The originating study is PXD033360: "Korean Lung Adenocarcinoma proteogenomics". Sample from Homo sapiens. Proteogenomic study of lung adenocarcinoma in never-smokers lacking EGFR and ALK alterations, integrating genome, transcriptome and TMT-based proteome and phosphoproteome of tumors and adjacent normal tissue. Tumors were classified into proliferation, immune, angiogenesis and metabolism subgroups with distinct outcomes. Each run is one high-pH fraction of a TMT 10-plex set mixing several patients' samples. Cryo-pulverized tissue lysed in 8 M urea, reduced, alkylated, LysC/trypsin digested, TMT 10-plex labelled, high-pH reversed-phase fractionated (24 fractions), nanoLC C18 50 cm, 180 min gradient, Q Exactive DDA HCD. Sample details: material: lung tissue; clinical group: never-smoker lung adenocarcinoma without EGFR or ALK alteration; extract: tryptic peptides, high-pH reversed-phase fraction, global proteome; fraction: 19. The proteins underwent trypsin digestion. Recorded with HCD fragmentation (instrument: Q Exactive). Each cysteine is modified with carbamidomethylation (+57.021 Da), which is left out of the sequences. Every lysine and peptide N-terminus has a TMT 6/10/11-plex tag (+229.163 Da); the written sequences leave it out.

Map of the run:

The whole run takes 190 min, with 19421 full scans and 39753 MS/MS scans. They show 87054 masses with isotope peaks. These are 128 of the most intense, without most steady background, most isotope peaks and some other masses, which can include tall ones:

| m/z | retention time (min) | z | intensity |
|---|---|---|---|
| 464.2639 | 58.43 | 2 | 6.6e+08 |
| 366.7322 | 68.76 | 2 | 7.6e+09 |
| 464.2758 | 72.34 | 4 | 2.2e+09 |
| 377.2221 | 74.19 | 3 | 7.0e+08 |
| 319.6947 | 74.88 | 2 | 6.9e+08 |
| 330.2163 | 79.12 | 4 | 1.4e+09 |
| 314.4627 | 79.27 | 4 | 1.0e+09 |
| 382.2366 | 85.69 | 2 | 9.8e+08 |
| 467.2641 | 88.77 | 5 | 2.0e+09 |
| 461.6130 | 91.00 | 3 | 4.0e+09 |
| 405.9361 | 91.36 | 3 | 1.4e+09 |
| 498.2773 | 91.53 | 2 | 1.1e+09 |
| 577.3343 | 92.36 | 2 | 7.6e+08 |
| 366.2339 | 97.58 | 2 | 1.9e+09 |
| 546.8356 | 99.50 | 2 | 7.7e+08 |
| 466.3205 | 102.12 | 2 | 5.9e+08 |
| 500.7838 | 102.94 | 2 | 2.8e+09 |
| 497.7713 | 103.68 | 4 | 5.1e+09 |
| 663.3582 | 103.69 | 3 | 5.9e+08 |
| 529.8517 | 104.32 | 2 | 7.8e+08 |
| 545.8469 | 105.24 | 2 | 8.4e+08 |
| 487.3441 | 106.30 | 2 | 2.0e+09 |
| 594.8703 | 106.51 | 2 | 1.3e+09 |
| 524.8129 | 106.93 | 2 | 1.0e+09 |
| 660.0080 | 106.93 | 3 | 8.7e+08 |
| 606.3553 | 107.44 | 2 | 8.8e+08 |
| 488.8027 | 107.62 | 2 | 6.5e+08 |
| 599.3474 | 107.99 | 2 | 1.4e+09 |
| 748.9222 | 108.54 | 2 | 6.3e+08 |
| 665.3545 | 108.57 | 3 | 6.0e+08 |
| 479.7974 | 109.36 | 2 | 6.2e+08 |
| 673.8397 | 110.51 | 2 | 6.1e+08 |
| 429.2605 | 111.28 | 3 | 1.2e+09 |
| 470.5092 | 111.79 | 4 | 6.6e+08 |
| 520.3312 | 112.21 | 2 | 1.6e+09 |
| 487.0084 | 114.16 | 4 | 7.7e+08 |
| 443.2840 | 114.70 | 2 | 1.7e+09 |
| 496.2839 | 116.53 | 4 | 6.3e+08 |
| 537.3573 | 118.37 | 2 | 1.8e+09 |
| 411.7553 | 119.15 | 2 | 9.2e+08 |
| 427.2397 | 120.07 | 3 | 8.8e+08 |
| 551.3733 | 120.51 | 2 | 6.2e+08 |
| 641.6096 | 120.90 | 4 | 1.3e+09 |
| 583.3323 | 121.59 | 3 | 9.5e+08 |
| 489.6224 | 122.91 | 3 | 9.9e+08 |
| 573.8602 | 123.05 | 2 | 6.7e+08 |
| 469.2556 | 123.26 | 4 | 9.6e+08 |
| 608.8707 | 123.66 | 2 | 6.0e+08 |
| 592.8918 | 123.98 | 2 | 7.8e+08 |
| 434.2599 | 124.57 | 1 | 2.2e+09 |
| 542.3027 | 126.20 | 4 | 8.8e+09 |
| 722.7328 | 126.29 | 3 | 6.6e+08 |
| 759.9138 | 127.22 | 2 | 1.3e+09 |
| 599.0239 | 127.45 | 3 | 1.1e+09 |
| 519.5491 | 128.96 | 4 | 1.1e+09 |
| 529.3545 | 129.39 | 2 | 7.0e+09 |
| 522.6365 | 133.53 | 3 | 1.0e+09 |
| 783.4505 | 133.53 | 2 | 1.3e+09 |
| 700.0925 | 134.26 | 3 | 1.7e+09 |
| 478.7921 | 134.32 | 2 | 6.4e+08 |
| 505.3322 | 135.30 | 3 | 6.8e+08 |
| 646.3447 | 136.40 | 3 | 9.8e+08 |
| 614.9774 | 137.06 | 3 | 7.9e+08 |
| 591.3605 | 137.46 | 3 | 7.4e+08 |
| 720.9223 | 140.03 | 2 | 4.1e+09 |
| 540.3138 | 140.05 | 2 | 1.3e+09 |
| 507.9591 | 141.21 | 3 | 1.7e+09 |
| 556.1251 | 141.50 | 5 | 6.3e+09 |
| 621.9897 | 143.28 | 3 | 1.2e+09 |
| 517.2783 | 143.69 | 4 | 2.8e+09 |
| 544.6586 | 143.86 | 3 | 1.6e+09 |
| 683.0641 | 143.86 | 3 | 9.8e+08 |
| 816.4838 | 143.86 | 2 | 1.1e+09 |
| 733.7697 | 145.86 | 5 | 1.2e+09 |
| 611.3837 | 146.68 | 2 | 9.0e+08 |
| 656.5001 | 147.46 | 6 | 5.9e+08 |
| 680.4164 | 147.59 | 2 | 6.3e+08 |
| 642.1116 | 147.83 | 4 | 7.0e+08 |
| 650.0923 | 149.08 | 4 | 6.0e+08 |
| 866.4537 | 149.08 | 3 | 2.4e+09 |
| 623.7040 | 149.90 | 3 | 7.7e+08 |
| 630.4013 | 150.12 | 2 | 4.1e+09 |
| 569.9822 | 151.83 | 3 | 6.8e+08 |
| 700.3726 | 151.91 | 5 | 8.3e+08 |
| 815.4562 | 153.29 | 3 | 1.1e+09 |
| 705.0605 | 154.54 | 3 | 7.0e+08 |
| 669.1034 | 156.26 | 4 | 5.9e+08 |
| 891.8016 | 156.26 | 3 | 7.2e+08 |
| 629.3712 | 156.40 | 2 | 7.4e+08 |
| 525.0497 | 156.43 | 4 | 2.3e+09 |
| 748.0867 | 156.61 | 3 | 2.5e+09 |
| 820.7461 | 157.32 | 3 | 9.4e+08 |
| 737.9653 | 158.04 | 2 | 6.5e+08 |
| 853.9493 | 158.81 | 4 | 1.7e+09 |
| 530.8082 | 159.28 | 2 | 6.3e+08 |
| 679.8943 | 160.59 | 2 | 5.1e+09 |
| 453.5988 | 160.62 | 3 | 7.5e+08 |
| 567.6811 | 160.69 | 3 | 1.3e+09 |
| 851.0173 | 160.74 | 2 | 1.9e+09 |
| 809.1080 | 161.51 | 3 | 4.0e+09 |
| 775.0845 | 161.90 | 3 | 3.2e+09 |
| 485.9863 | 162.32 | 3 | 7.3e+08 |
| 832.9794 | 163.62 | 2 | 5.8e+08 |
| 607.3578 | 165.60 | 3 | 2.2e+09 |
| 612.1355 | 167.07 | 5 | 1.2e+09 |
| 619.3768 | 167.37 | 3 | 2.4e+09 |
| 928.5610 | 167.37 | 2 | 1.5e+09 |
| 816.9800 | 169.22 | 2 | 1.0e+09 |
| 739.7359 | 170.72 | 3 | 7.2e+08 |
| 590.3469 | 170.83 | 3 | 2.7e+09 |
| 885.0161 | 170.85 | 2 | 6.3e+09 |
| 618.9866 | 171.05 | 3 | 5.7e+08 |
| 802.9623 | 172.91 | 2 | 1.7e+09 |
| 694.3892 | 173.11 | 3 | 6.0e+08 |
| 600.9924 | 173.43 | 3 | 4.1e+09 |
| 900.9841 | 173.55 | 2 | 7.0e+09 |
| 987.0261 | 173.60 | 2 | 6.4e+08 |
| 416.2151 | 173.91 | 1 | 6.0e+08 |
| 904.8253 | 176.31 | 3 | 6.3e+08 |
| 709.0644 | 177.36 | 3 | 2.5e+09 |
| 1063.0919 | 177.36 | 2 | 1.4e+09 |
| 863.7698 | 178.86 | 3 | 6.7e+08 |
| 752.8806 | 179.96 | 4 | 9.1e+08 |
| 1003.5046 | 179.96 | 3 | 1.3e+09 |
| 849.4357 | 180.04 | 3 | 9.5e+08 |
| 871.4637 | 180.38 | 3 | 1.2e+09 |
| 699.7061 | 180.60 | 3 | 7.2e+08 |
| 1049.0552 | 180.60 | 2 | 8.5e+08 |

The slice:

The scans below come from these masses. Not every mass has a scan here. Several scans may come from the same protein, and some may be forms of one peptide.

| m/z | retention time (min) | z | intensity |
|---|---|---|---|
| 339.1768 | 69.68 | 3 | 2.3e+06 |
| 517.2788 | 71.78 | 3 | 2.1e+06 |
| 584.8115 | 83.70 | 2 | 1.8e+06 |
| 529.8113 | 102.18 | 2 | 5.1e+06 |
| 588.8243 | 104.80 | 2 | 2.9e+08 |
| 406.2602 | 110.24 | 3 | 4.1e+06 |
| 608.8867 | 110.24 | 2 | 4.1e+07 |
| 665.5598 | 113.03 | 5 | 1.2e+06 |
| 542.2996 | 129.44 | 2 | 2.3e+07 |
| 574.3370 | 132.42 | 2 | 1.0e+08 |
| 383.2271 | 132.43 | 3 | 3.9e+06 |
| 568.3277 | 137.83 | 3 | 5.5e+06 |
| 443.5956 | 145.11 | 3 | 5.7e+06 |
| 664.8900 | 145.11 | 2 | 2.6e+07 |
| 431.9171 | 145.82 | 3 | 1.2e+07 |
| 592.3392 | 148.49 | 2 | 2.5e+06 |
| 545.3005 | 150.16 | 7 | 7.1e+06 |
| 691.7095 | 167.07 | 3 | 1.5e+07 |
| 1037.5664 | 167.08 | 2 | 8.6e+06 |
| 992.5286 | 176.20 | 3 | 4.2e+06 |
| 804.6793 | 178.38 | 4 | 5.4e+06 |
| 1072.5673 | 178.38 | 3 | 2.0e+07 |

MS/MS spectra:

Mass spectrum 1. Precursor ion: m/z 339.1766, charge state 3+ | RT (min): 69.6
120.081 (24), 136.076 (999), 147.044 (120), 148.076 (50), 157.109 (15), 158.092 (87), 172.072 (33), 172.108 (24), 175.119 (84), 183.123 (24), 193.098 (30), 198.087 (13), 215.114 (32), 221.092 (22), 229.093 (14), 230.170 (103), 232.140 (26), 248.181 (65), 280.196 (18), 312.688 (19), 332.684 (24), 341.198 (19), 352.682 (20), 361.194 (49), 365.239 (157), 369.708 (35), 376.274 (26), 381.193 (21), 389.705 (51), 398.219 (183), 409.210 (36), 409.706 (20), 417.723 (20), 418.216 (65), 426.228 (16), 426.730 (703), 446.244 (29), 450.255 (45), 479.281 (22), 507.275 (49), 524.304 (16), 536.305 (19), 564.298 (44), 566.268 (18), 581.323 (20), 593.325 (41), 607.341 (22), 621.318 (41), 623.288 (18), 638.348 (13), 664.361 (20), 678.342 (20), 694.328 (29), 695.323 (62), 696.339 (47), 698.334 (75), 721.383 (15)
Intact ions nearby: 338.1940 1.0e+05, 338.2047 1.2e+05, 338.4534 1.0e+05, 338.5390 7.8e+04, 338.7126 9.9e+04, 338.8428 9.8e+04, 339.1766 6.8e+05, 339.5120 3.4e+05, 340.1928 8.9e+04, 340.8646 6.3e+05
Interpreted peaks:
136.076	Imm-Y
365.239	a1
230.170	intact tag
158.092	y1-NH3
175.119	y1
507.275	b3
450.255	b2
564.298	b4
621.318	b5
593.325	a5
172.072	internal GGG
215.114	y2-NH3
193.098	internal GY-CO
232.140	y2
221.092	internal GY
479.281	a3
536.305	a4
566.268	y6
623.288	y7
157.109	y1-H2O
229.093	internal GGGG
Suggested sequence: YGGGGYGR 99%
Source protein: Serine/arginine-rich splicing factor 2 (SRSF2, Q01130)

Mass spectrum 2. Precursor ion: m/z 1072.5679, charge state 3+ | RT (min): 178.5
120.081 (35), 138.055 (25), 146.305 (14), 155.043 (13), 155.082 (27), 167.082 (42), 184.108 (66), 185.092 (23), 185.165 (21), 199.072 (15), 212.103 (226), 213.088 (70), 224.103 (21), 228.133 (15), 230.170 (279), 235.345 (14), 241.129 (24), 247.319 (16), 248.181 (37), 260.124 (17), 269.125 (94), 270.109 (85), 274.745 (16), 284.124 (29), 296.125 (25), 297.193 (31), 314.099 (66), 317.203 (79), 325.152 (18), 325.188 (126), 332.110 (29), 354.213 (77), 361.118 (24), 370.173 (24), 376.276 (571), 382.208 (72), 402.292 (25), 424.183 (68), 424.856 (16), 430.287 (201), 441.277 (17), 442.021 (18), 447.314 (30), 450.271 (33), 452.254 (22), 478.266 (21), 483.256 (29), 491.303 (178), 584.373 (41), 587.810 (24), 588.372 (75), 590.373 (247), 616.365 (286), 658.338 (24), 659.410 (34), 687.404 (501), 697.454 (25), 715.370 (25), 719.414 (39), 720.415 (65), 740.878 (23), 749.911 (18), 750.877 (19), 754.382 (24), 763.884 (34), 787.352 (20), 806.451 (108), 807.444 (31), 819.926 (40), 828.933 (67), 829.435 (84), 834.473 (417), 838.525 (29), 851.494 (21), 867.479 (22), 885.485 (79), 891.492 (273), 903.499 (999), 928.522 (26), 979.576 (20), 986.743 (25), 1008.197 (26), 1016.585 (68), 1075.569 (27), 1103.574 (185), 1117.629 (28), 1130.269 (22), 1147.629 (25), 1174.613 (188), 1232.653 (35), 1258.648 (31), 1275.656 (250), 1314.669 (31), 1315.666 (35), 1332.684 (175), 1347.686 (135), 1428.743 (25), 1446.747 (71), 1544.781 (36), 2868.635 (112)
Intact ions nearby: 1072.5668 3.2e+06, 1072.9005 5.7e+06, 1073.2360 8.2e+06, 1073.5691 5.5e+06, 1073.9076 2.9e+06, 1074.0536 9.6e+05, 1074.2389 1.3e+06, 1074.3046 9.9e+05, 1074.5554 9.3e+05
Interpreted peaks:
903.499	y6
376.276	y1
687.404	b4
834.473	b5
616.365	b3
230.170	intact tag
891.492	b6
1275.656	b10
590.373	y3
212.103	internal PN
430.287	b2
1174.613	b9
1103.574	b8
491.303	y2
1332.684	b11
1347.686	y10
325.188	internal PNI
806.451	y5
269.125	internal GPN
270.109	internal GPD
885.485	y6-H2O
317.203	b1
588.372	a3
382.208	internal GPNI
1446.747	y11
213.088	internal PD
1016.585	y7
314.099	internal DDT-H2O
184.108	internal PN-CO
167.082	internal PS-H2O
719.414	y4
1315.666	b11-H2O+i
120.081	Imm-F
1232.653	y9
659.410	a4
1314.669	b11-H2O
332.110	internal DDT
284.124	internal PDA
1117.629	y8
155.082	internal GP
1428.743	y11-H2O
402.292	a2
715.370	y11-NH3^2
370.173	internal TGPN
185.092	internal PS
452.254	y6^2
228.133	internal NI
Suggested sequence: SIWAFGPDATGPNILVDDTLPSEVDK 99%
Source protein: 116 kDa U5 small nuclear ribonucleoprotein component (EFTUD2, Q15029)

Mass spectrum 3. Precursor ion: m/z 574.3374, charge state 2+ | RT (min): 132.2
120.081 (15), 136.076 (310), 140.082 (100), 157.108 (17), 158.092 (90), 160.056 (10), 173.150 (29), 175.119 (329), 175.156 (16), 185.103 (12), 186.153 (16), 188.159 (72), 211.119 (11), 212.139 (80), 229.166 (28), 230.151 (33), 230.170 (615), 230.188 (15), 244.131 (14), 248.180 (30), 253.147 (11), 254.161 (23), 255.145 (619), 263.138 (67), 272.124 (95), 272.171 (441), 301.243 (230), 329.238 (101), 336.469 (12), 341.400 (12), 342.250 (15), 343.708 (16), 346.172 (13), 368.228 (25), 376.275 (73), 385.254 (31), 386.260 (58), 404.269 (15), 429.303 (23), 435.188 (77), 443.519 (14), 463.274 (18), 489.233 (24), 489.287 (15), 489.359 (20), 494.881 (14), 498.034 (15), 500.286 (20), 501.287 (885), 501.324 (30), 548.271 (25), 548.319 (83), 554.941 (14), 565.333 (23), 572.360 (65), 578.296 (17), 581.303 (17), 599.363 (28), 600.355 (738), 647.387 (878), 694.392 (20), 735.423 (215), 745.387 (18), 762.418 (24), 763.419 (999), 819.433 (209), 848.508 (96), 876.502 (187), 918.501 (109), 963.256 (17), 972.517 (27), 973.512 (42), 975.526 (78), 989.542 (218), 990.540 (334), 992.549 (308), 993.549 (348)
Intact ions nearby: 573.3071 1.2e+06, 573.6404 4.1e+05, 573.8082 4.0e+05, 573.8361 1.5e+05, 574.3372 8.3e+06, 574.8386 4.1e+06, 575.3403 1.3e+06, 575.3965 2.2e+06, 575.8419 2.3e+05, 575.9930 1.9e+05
Interpreted peaks:
763.419	b5
501.287	b3
647.387	y5
600.355	b4
255.145	y2-NH3
230.170	intact tag
272.171	y2
175.119	y1
136.076	Imm-Y
301.243	a1
735.423	a5
819.433	y7
876.502	b6
329.238	b1
848.508	a6
272.124	internal GDV
158.092	y1-NH3
548.319	y4
435.188	internal GDVY
263.138	internal VY
572.360	a4
386.260	b2
385.254	y3
368.228	y3-NH3
762.418	y6
565.333	parent-H2O^2
254.161	y2-H2O
745.387	y6-NH3
157.108	y1-H2O
Suggested sequence: VGDVYIPR 99%
Source protein: Serine/arginine-rich splicing factor 2 (SRSF2, Q01130) (or a close relative)

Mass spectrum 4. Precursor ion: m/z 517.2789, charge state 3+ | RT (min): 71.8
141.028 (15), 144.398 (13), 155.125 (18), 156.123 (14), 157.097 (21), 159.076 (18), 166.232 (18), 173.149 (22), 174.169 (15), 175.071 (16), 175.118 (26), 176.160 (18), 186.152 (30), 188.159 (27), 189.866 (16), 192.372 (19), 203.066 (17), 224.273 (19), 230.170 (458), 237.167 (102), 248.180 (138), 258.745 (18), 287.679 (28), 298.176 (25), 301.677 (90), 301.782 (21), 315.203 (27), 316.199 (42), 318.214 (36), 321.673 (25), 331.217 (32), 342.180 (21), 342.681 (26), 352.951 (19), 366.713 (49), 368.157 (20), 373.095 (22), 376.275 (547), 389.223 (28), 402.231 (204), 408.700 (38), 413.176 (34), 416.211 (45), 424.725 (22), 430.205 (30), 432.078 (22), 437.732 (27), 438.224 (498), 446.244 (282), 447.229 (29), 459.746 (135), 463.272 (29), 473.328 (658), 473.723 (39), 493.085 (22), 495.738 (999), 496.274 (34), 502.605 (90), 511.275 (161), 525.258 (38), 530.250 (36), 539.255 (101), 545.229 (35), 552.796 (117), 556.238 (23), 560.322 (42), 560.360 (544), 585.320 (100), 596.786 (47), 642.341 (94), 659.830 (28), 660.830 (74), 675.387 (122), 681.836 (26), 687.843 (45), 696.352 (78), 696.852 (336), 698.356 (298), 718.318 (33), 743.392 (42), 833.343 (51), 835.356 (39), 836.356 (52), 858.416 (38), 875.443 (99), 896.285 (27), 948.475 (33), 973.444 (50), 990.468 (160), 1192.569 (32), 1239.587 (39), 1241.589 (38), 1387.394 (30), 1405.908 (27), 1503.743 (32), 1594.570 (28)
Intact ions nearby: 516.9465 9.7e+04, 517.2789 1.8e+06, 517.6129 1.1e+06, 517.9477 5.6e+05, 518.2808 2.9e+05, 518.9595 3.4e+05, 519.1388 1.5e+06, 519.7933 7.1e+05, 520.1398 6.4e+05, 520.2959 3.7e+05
Interpreted peaks:
495.738	b7^2
473.328	y2
376.275	y1
560.360	y3
438.224	b6^2
230.170	intact tag
446.244	b2
511.275	parent-H2O^3
990.468	b7
675.387	y4
552.796	y8^2
237.167	y2^2
539.255	b8^2
585.320	b3-NH3
875.443	b6
642.341	b4-NH3
301.677	b3^2
973.444	b7-NH3
743.392	b5-NH3
858.416	b6-NH3
530.250	b8-H2O^2
948.475	y7
331.217	b1
430.205	internal DRGT
321.673	b4-NH3^2
159.076	internal GT
203.066	internal DS
175.071	internal DS-CO
Suggested sequence: TDRGTDDSPK 99%
Source protein: Transcription elongation factor A protein-like 3 (TCEAL3, Q969E4) (or a close relative)

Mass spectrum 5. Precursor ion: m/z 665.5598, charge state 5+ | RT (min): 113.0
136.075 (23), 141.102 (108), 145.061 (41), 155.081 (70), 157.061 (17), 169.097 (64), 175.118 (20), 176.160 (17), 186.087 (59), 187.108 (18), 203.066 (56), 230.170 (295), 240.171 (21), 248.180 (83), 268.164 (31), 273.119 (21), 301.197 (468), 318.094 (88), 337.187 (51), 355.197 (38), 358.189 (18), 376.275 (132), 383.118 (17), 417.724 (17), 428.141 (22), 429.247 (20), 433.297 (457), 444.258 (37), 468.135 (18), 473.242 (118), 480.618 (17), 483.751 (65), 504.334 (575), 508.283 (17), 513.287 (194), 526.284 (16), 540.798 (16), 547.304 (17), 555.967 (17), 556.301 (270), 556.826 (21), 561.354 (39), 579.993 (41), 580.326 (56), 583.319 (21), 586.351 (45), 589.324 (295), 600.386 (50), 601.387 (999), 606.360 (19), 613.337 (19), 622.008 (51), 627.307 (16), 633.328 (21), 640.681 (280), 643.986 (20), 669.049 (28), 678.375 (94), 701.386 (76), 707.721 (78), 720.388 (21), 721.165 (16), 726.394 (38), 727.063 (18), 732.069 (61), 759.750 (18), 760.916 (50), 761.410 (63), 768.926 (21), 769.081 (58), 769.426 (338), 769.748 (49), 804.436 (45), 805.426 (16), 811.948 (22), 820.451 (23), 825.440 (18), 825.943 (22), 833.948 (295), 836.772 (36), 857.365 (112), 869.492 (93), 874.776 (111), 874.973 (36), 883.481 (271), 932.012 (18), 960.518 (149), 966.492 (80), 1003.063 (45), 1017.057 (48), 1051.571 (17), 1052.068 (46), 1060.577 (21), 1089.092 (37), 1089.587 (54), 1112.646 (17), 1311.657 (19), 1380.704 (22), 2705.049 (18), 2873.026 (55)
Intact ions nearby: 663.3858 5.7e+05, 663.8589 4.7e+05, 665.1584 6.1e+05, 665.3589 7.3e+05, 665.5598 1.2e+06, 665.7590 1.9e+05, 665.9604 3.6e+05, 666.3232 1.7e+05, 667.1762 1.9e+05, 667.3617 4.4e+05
Interpreted peaks:
601.387	y4
504.334	y3
301.197	y4^2
433.297	y2
769.426	b9^2
833.948	b10^2
230.170	intact tag
589.324	b11^3
640.681	b13^3
883.481	b11^2
556.301	b10^3
513.287	b9^3
960.518	b13^2
376.275	y1
874.776	b20^3
141.102	internal PA-CO
678.375	b14^3
318.094	internal SDD
966.492	b6
155.081	internal PG
483.751	b6^2
169.097	internal PA
186.087	internal GQ
769.081	b17^3
203.066	internal SD
1089.587	b16^2+i
760.916	b9-NH3^2
1017.057	b14^2
1052.068	b15-NH3^2
586.351	b3
145.061	internal SG
355.197	internal PGLS
726.394	b16^3
1089.092	b16^2
874.973	b11-NH3^2
268.164	internal PGL
825.943	b10-NH3^2+i
1060.577	b15^2
273.119	internal SGQ
1311.657	b20^2
932.012	b12^2
825.440	b10-NH3^2
1051.571	b15-H2O^2
417.724	b5-NH3^2
Suggested sequence: RAEHQDKVDEVPGLSGQSDDVPAGK picked at isotope +2 99%
Source protein: Breast carcinoma-amplified sequence 1 (BCAS1, O75363)

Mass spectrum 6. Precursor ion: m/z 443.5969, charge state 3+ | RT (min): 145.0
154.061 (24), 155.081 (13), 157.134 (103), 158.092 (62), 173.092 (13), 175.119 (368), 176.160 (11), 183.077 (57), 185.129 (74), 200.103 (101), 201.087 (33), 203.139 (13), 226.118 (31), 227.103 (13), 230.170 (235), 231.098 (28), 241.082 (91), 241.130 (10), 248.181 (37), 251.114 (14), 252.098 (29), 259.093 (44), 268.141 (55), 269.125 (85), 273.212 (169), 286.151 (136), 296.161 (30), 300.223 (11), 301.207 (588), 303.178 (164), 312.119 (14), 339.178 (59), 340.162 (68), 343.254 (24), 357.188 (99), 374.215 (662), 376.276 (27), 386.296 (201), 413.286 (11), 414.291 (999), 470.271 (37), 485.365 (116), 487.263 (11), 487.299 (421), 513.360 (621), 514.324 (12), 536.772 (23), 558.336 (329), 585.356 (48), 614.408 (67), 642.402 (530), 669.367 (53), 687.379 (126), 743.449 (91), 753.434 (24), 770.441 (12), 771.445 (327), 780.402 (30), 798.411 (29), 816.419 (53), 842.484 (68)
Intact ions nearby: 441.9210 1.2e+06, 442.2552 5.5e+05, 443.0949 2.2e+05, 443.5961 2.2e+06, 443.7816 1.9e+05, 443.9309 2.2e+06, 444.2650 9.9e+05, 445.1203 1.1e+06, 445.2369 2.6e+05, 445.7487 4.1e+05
Interpreted peaks:
414.291	b2
374.215	y3
513.360	b3
301.207	b1
642.402	b4
487.299	y4
175.119	y1
558.336	y5
771.445	b5
230.170	intact tag
386.296	a2
273.212	a1
303.178	y2
286.151	y2-NH3
687.379	y6
485.365	a3
157.134	internal AL-CO
200.103	internal AQ
357.188	y3-NH3
743.449	a5
241.082	internal EE-H2O
185.129	internal AL
842.484	b6
614.408	a4
158.092	y1-NH3
183.077	internal EA-H2O
669.367	y6-H2O
816.419	y7
259.093	internal EE
470.271	y4-NH3
201.087	internal EA
798.411	y7-H2O
231.098	internal EE-CO
753.434	b5-H2O
173.092	internal EA-CO
Suggested sequence: ALVEEALAQR 99%
Source protein: MYG1 exonuclease (MYG1, Q9HB07)

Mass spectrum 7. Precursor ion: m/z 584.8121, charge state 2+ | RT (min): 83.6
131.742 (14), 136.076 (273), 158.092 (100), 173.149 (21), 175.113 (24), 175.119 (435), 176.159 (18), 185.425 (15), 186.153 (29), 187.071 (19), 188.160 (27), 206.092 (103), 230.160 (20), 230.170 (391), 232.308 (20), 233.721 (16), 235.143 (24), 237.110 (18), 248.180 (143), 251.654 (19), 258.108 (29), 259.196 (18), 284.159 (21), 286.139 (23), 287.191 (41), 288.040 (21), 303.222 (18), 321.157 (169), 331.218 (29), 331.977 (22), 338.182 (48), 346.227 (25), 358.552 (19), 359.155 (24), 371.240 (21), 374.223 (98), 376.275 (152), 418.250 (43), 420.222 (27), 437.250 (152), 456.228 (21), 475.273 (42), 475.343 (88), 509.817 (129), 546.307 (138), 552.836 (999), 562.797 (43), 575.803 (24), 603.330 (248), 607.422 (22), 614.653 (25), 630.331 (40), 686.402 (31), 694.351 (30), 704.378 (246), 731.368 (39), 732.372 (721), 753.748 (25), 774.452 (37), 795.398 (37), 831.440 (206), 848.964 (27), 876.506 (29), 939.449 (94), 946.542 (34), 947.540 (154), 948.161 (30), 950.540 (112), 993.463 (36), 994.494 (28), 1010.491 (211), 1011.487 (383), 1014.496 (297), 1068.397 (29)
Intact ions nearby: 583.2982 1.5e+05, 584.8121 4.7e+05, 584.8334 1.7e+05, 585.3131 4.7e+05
Interpreted peaks:
732.372	b6
175.119	y1
230.170	intact tag
136.076	Imm-Y
603.330	b5
704.378	a6
831.440	b7
321.157	y2-NH3
437.250	y3
546.307	b4
158.092	y1-NH3
374.223	b2
338.182	y2
475.273	b3
287.191	b1
795.398	y7
694.351	y6
258.108	internal AGE
994.494	b8
420.222	y3-NH3
346.227	a2
359.155	internal TAGE
575.803	parent-H2O^2
286.139	internal GEV
259.196	a1
Suggested sequence: GSTAGEVYR 99%
Source protein: Nuclear receptor corepressor 1 (NCOR1, O75376)

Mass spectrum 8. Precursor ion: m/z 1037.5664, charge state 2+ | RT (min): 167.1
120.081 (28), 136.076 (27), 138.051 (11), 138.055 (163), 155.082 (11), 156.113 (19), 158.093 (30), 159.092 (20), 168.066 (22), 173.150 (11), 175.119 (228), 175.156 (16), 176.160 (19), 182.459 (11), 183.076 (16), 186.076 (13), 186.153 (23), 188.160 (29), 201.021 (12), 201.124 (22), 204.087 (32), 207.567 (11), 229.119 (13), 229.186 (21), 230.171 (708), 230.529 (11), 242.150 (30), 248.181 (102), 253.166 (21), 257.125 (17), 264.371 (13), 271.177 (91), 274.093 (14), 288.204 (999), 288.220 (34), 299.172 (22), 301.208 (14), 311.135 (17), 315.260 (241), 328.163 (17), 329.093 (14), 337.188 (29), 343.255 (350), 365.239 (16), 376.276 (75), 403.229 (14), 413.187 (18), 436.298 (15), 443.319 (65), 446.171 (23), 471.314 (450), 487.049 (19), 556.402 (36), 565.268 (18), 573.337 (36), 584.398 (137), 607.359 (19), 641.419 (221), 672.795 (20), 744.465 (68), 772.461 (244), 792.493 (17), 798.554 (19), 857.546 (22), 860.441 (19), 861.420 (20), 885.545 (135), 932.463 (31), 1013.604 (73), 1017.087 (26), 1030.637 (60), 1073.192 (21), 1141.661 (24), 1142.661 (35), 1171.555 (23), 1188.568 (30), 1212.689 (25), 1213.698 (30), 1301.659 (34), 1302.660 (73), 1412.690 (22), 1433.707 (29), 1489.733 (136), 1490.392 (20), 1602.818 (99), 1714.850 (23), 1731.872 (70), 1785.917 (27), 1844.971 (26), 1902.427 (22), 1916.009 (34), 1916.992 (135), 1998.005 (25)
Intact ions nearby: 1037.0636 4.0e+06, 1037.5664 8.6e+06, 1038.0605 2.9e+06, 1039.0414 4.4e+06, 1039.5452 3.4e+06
Interpreted peaks:
288.204	y2
230.171	intact tag
471.314	b2
343.255	b1
772.461	b5
315.260	a1
175.119	y1
641.419	b4
584.398	b3
1489.733	y13
885.545	b6
1602.818	y14
271.177	y2-NH3
1302.660	y11+i
1013.604	b7
744.465	a5
443.319	a2
556.402	a3
573.337	y5
1142.661	b8+i
1301.659	y11
932.463	y8
242.150	internal QL
1213.698	b9+i
158.093	y1-NH3
1785.917	b14
1212.689	b9
1141.661	b8
1171.555	y10-NH3
446.171	internal CGLD
857.546	a6
201.124	internal LD-CO
299.172	internal QLG
861.420	y7
257.125	internal QQ
328.163	internal QQA
403.229	y3
229.119	internal LD
Suggested sequence: LQLGMLQQAQCGLDLR picked at isotope +1 99%
Source protein: Sushi repeat-containing protein SRPX (SRPX, P78539)

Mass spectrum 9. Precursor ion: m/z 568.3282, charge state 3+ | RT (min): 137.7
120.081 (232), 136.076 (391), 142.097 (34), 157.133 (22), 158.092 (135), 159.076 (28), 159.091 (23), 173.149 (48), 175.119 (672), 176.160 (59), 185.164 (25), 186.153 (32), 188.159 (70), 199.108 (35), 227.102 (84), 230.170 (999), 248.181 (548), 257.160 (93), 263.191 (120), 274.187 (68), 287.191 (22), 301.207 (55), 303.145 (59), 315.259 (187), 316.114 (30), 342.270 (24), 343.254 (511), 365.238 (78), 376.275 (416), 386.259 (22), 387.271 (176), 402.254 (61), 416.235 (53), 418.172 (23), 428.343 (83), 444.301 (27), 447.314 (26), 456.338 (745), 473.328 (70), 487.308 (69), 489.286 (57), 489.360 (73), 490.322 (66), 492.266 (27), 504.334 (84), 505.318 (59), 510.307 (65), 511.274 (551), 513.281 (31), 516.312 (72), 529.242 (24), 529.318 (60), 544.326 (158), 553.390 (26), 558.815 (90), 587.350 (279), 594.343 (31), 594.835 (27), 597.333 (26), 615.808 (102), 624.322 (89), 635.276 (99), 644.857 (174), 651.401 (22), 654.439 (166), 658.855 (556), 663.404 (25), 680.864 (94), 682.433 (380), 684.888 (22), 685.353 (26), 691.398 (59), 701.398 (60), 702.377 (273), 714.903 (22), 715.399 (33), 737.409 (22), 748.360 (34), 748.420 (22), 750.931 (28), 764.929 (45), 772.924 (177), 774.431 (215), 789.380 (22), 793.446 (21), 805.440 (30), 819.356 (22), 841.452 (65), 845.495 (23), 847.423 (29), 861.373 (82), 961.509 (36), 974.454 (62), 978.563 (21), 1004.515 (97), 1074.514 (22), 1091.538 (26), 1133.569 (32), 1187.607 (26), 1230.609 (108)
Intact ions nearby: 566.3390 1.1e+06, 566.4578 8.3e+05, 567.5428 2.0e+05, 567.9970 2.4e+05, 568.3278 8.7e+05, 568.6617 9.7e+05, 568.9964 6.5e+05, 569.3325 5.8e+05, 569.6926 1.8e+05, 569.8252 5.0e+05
Interpreted peaks:
230.170	intact tag
456.338	b2
175.119	y1
658.855	b9^2
511.274	y8^2
343.254	b1
136.076	Imm-Y
682.433	b4
587.350	y5
702.377	y6
315.259	a1
387.271	y3
654.439	a4
158.092	y1-NH3
1230.609	y10-NH3
615.808	y10-NH3^2
1004.515	y8-NH3
680.864	y11^2
257.160	y2-NH3
558.815	b7^2
624.322	y10^2
227.102	internal PE
428.343	a2
516.312	y4
274.187	y2
841.452	y7-NH3
764.929	b11^2
199.108	internal PE-CO
715.399	b10^2
316.114	internal DAE
553.390	b3
685.353	y6-NH3
845.495	b5
Suggested sequence: LLPEYRDAEIVR 99%
Source protein: MYG1 exonuclease (MYG1, Q9HB07)
Likely also present: ASVGFGGSCFQK [z=3] - y1 376.275, b3 487.308, y2 504.334, b4 544.326, y3 651.401, b5 691.398, b6 748.420, b7 805.440

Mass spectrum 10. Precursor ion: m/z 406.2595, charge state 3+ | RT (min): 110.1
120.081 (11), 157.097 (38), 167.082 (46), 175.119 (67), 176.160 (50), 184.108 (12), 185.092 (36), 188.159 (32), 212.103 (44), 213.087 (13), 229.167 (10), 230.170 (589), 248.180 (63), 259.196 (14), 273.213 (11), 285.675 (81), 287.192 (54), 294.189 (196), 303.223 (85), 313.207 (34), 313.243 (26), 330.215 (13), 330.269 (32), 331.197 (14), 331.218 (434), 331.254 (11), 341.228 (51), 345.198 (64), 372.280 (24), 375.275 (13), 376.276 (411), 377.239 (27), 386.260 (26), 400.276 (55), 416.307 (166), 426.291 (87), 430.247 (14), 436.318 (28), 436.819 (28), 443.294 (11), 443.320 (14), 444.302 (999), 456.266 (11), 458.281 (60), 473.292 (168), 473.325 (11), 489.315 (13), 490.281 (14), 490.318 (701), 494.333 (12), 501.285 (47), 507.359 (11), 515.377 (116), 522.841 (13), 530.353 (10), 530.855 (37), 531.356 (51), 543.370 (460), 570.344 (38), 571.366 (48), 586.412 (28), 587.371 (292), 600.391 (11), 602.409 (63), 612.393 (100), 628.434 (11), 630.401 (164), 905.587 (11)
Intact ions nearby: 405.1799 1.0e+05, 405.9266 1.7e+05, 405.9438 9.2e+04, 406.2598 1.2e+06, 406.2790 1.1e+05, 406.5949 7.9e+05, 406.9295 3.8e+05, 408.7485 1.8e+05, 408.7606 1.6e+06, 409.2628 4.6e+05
Interpreted peaks:
444.302	b2
490.318	y2
230.170	intact tag
543.370	b3
331.218	b1
376.276	y1
587.371	y3
294.189	y3^2
473.292	y2-NH3
416.307	a2
630.401	b4
515.377	a3
612.393	b4-H2O
426.291	b2-H2O
303.223	a1
285.675	y3-NH3^2
602.409	a4
167.082	internal SP-H2O
212.103	internal PN
570.344	y3-NH3
157.097	internal SP-CO
185.092	internal SP
184.108	internal PN-CO
Suggested sequence: TLVSPNK 99%
Source protein: Breast carcinoma-amplified sequence 1 (BCAS1, O75363)

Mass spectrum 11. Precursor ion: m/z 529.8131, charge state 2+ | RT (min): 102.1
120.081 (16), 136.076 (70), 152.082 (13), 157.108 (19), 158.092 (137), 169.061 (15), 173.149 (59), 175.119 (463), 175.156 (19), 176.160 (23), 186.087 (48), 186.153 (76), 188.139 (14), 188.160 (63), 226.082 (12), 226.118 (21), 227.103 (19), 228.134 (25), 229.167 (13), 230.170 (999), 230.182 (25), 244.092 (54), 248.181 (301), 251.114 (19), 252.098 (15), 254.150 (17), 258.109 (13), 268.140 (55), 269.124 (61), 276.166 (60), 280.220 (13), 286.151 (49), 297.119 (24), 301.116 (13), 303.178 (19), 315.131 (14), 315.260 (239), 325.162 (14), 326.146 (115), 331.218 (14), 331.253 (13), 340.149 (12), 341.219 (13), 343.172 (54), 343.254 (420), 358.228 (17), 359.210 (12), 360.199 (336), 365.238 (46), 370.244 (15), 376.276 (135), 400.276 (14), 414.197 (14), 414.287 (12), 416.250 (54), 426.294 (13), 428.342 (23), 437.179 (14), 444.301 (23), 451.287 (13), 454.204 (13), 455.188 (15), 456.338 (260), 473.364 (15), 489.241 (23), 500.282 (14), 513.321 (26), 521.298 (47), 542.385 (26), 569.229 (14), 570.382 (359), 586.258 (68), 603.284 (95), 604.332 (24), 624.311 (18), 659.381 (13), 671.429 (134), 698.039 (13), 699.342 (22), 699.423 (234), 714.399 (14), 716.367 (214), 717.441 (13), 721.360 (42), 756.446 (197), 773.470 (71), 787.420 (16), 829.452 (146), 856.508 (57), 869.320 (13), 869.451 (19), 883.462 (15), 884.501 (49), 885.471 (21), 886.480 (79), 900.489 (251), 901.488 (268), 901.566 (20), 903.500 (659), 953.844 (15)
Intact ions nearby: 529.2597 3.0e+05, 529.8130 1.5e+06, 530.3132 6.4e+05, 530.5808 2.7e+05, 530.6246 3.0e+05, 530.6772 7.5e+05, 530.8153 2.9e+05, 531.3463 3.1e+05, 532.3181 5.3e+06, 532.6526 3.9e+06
Interpreted peaks:
230.170	intact tag
175.119	y1
343.254	b1
570.382	b3
360.199	y3
456.338	b2
315.260	a1
699.423	b4
716.367	y6
756.446	b5
158.092	y1-NH3
671.429	a4
603.284	y5
586.258	y5-NH3
856.508	a6
343.172	y3-NH3
244.092	internal NE
884.501	b6
286.151	y2-NH3
186.087	internal GQ
521.298	parent-NH3^2
542.385	a3
228.134	internal LN
297.119	internal EGQ-H2O
428.342	a2
489.241	y4
699.342	y6-NH3
157.108	y1-H2O
303.178	y2
315.131	internal EGQ
414.197	internal LNEG
301.116	internal NEG
226.082	internal NE-H2O
Suggested sequence: LLNEGQR 99%
Source protein: Melanotransferrin (MELTF, P08582)

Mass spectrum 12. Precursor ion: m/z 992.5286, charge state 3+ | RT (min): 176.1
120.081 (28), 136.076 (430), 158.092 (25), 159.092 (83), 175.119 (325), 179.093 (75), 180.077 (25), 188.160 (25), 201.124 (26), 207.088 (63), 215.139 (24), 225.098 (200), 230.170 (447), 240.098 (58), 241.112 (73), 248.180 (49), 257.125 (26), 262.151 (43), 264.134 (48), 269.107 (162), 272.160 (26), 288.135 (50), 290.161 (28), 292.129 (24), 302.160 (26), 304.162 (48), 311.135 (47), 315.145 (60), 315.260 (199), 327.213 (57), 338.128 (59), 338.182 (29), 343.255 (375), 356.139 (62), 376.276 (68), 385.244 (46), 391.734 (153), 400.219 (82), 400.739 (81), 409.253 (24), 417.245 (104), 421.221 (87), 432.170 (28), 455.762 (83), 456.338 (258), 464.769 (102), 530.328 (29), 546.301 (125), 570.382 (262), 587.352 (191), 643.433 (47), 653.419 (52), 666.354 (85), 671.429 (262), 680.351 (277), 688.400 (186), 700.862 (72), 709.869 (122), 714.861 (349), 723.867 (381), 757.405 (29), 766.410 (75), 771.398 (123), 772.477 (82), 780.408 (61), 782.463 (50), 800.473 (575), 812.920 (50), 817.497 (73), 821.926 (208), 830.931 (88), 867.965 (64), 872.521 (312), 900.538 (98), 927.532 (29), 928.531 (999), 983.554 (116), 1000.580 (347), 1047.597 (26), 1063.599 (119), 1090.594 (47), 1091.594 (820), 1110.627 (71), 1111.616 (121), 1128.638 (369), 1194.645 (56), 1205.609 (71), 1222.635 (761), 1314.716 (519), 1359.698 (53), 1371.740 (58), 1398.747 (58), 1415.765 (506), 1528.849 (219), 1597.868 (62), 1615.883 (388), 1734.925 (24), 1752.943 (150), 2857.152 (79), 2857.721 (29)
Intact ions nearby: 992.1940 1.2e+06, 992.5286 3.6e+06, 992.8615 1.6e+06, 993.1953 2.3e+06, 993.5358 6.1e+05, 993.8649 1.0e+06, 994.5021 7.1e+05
Interpreted peaks:
928.531	b6
1091.594	b7
1222.635	b8
800.473	b5
1314.716	y11
1415.765	y12
230.170	intact tag
136.076	Imm-Y
1615.883	y14
723.867	b10^2
343.255	b1
1128.638	y10
714.861	b10-H2O^2
1000.580	y9
175.119	y1
872.521	y8
680.351	b9^2
570.382	b3
671.429	b4
456.338	b2
1528.849	y13
821.926	b12-H2O^2
225.098	internal HS
315.260	a1
587.352	y5
688.400	y6
269.107	internal MH
1752.943	y15
771.398	b11-H2O^2
1111.616	y10-NH3
1063.599	a7
983.554	y9-NH3
417.245	y3
900.538	a6
830.931	b12^2
159.092	Imm-W
400.219	y3-NH3
772.477	a5
241.112	internal MH-CO
1205.609	b8-NH3
1110.627	y10-H2O
867.965	y15-H2O^2
207.088	internal HS-H2O
1597.868	y14-H2O
356.139	internal MHS
780.408	b11^2
315.145	internal WQ
338.128	internal MHS-H2O
1398.747	y12-NH3
1194.645	a8
1359.698	b9
653.419	b4-H2O
288.135	internal TW
782.463	b5-H2O
304.162	y2
264.134	internal QY-CO
643.433	a4
385.244	internal LTGL
338.182	internal HSL
530.328	y4
432.170	internal YMH
201.124	internal SL
272.160	internal LTG
257.125	internal QQ
158.092	y1-NH3
215.139	internal LT
292.129	internal QY
1734.925	y15-H2O
Suggested sequence: IINTEQYMHSLTWQQALTGLLER picked at isotope +1 99%
Source protein: 5'-nucleotidase domain-containing protein 2 (NT5DC2, Q9H857)

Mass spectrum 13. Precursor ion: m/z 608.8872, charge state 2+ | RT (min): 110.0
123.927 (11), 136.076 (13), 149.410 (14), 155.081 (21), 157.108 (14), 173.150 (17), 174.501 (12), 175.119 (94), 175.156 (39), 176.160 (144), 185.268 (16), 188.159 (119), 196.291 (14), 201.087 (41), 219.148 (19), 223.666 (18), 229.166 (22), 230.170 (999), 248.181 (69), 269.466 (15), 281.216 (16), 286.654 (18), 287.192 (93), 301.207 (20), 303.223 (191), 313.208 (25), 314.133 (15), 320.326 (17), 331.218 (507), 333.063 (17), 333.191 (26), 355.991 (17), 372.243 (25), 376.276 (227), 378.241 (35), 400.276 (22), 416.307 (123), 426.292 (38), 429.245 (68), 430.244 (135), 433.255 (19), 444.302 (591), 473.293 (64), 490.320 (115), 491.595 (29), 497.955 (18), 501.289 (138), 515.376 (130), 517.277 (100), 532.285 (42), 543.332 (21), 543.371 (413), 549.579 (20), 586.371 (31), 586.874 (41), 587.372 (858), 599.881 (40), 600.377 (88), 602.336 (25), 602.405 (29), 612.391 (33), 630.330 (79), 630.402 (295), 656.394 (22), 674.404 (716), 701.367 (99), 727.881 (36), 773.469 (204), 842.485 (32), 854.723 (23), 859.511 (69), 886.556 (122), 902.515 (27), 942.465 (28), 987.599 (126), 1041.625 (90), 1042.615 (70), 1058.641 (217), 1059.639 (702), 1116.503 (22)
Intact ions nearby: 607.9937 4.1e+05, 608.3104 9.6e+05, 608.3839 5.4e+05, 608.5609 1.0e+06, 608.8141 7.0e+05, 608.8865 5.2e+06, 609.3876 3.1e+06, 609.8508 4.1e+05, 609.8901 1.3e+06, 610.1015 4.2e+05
The same neutral mass as scan 10, at another charge and at about the same time. Recurring here: scan 10's b1, b2, b3, b4, y1, y2 and y3.
Interpreted peaks:
230.170	intact tag
587.372	y3
674.404	y4
444.302	b2
331.218	b1
543.371	b3
630.402	b4
376.276	y1
773.469	y5
303.223	a1
515.376	a3
416.307	a2
886.556	y6
490.320	y2
600.377	parent-NH3^2
473.293	y2-NH3
599.881	parent-H2O^2
426.292	b2-H2O
612.391	b4-H2O
602.405	a4
656.394	y4-H2O
Suggested sequence: TLVSPNK 99%
Source protein: Breast carcinoma-amplified sequence 1 (BCAS1, O75363)

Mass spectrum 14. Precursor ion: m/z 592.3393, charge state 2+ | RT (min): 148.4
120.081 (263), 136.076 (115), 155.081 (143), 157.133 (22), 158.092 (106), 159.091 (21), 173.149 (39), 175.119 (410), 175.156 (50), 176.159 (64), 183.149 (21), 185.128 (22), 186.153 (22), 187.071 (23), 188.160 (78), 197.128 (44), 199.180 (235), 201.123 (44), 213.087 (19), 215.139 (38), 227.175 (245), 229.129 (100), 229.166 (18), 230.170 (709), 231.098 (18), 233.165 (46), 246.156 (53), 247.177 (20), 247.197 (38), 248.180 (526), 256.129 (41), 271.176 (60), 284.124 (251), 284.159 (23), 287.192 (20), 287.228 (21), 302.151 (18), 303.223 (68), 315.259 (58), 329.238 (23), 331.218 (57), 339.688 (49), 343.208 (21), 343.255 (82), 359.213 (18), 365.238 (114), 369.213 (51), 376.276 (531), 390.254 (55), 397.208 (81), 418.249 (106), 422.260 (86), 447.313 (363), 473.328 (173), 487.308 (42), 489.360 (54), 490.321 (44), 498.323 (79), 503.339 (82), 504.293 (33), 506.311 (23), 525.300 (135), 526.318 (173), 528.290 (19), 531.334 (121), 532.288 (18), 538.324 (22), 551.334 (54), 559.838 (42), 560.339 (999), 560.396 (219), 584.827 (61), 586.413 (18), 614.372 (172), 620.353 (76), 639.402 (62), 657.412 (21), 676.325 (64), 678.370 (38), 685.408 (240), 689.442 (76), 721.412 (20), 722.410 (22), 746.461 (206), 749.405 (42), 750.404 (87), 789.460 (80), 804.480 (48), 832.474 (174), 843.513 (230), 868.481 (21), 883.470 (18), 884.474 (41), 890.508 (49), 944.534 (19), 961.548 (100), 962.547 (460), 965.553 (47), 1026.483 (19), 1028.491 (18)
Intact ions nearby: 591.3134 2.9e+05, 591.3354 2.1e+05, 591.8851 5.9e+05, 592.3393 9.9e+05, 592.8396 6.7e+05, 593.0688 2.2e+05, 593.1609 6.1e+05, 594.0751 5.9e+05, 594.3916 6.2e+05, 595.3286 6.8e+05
Interpreted peaks:
560.339	parent-CH4SO^2
230.170	intact tag
175.119	y1
120.081	Imm-F
685.408	b5-CH4SO
832.474	b6-CH4SO
614.372	b4-CH4SO
531.334	b3
418.249	b2
158.092	y1-NH3
503.339	a3
789.460	y7-CH4SO
303.223	a1
271.176	y2-NH3
331.218	b1
390.254	a2
749.405	b5
678.370	b4
506.311	y4
721.412	a5
Suggested sequence: TSLM(+15.99)AFLR 90%
Source protein: Breast carcinoma-amplified sequence 1 (BCAS1, O75363)

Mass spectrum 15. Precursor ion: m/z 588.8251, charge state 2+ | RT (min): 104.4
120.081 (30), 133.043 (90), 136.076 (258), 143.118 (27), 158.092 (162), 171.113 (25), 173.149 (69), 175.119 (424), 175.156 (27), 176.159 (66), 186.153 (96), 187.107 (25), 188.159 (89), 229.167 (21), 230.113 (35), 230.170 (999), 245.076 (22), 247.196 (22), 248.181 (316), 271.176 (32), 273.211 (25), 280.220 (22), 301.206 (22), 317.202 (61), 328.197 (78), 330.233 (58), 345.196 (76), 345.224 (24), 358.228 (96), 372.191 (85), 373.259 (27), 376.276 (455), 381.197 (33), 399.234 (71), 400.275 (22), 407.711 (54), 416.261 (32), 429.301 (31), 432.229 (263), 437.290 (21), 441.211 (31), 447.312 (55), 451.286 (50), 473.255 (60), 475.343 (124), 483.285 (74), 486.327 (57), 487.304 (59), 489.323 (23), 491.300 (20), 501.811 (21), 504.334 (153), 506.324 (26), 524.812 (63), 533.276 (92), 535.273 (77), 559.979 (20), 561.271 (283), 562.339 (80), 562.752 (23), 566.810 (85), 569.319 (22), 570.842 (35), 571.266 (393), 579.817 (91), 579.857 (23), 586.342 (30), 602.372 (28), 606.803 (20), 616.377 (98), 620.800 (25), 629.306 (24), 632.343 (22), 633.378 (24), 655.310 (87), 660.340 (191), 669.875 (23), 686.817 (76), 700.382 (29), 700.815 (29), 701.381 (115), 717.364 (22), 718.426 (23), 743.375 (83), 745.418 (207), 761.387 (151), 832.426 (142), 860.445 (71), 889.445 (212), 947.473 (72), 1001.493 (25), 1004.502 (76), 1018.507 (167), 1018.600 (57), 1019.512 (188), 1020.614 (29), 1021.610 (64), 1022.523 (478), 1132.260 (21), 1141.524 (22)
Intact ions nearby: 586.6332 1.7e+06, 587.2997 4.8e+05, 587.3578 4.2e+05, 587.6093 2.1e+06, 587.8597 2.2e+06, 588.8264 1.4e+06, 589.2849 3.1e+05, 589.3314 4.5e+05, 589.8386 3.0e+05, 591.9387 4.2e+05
Interpreted peaks:
230.170	intact tag
175.119	y1
561.271	b3
432.229	b2
889.445	b7
745.418	y7
660.340	b4
158.092	y1-NH3
761.387	b5
832.426	b6
616.377	y6
533.276	a3
579.817	parent-H2O^2
743.375	b5-H2O
328.197	y3-NH3
860.445	y8
399.234	y4-NH3
317.202	b1
230.113	internal TAG
271.176	y2-NH3
416.261	y4
345.224	y3
632.343	a4
Suggested sequence: SDEVTAGLR 99%
Source protein: 116 kDa U5 small nuclear ribonucleoprotein component (EFTUD2, Q15029)

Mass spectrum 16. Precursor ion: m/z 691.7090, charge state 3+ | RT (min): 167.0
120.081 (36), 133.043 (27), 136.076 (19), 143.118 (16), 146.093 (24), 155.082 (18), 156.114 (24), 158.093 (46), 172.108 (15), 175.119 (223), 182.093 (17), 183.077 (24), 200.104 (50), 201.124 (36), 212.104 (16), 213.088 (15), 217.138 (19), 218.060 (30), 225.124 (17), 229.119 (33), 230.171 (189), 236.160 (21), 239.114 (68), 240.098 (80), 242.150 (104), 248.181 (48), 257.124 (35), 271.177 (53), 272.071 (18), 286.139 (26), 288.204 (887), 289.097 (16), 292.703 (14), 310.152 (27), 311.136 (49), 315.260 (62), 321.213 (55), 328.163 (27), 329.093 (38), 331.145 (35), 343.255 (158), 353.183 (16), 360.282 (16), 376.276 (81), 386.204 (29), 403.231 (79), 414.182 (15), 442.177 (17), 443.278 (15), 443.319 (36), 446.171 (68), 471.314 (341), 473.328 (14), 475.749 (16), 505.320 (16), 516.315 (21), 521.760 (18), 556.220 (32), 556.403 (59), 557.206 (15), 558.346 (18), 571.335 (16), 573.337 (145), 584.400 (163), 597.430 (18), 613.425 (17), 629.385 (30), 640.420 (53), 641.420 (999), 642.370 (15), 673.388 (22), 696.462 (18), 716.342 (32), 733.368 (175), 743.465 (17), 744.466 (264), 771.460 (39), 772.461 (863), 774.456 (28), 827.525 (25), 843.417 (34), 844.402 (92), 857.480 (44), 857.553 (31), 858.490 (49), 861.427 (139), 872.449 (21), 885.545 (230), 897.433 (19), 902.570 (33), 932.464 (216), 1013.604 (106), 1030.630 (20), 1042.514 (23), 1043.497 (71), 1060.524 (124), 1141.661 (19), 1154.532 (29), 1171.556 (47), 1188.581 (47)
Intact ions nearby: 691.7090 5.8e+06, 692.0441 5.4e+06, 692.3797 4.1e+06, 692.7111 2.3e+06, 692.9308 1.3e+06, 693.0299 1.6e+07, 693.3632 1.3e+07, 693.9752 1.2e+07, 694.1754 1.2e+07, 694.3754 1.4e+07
Interpreted peaks:
641.420	b4
288.204	y2
772.461	b5
471.314	b2
744.466	a5
885.545	b6
175.119	y1
932.464	y8
230.171	intact tag
733.368	y6
584.400	b3
343.255	b1
573.337	y5
861.427	y7
1060.524	y9
1013.604	b7
242.150	internal QL
844.402	y7-NH3
403.231	y3
1043.497	y9-NH3
446.171	internal CGLD
315.260	a1
556.403	a3
271.177	y2-NH3
200.104	internal QA
1188.581	y10
1171.556	y10-NH3
158.093	y1-NH3
201.124	internal LD-CO
443.319	a2
331.145	internal CGL
257.124	internal QQ
843.417	y7-H2O
229.119	internal LD
716.342	y6-NH3
857.553	a6
218.060	internal CG
386.204	y3-NH3
133.043	Imm-C(cam)
328.163	internal QQA
286.139	internal GLD
1042.514	y9-H2O
516.315	y4
1141.661	b8
521.760	y9-H2O^2
613.425	a4
289.097	internal QC
172.108	internal QA-CO
Suggested sequence: LQLGMLQQAQCGLDLR 99%
Source protein: Sushi repeat-containing protein SRPX (SRPX, P78539)

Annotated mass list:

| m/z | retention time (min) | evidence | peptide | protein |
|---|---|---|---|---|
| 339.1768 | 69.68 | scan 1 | YGGGGYGR | SRSF2 |
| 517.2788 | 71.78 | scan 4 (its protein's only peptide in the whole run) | TDRGTDDSPK | TCEAL3 (or a close relative) (rests on one peptide) |
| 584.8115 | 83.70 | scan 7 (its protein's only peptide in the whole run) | GSTAGEVYR | NCOR1 (rests on one peptide) |
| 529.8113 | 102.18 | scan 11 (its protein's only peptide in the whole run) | LLNEGQR | MELTF (rests on one peptide) |
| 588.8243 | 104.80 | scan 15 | SDEVTAGLR | EFTUD2 |
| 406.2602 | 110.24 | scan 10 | TLVSPNK | BCAS1 |
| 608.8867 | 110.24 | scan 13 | TLVSPNK | BCAS1 |
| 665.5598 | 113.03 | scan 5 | RAEHQDKVDEVPGLSGQSDDVPAGK picked at isotope +2 | BCAS1 |
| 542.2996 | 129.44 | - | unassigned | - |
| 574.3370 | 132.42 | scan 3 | VGDVYIPR | SRSF2 (or a close relative) |
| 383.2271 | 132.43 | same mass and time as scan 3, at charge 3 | VGDVYIPR | SRSF2 (or a close relative) |
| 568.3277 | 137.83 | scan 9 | LLPEYRDAEIVR | MYG1 |
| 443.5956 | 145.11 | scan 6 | ALVEEALAQR | MYG1 |
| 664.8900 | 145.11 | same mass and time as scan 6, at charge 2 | ALVEEALAQR | MYG1 |
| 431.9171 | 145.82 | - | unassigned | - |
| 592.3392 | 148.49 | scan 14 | TSLM(+15.99)AFLR | BCAS1 |
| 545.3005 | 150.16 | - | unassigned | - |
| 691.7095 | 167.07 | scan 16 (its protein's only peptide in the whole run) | LQLGMLQQAQCGLDLR | SRPX (rests on one peptide) |
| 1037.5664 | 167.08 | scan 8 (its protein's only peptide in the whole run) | LQLGMLQQAQCGLDLR picked at isotope +1 | SRPX (rests on one peptide) |
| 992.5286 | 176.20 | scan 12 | IINTEQYMHSLTWQQALTGLLER picked at isotope +1 | NT5DC2 |
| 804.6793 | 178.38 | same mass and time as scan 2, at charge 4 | SIWAFGPDATGPNILVDDTLPSEVDK | EFTUD2 |
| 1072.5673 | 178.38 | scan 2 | SIWAFGPDATGPNILVDDTLPSEVDK | EFTUD2 |

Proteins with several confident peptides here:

- Scans 1 and 3: 2 peptides of Serine/arginine-rich splicing factor 2 (SRSF2, Q01130). These scans cover residues 40-47 and 110-117 of its 221 residues. 1 of the peptides could also come from a close relative.
- Scans 2 and 15: 2 peptides of 116 kDa U5 small nuclear ribonucleoprotein component (EFTUD2, Q15029). These scans cover residues 212-220 and 731-756 of its 972 residues.
- Scans 5, 10, 13 and 14: 3 peptides of Breast carcinoma-amplified sequence 1 (BCAS1, O75363). These scans cover residues 217-241, 293-299 and 441-448 of its 584 residues.
- Scans 6 and 9: 2 peptides of MYG1 exonuclease (MYG1, Q9HB07). These scans cover residues 67-78 and 244-253 of its 376 residues.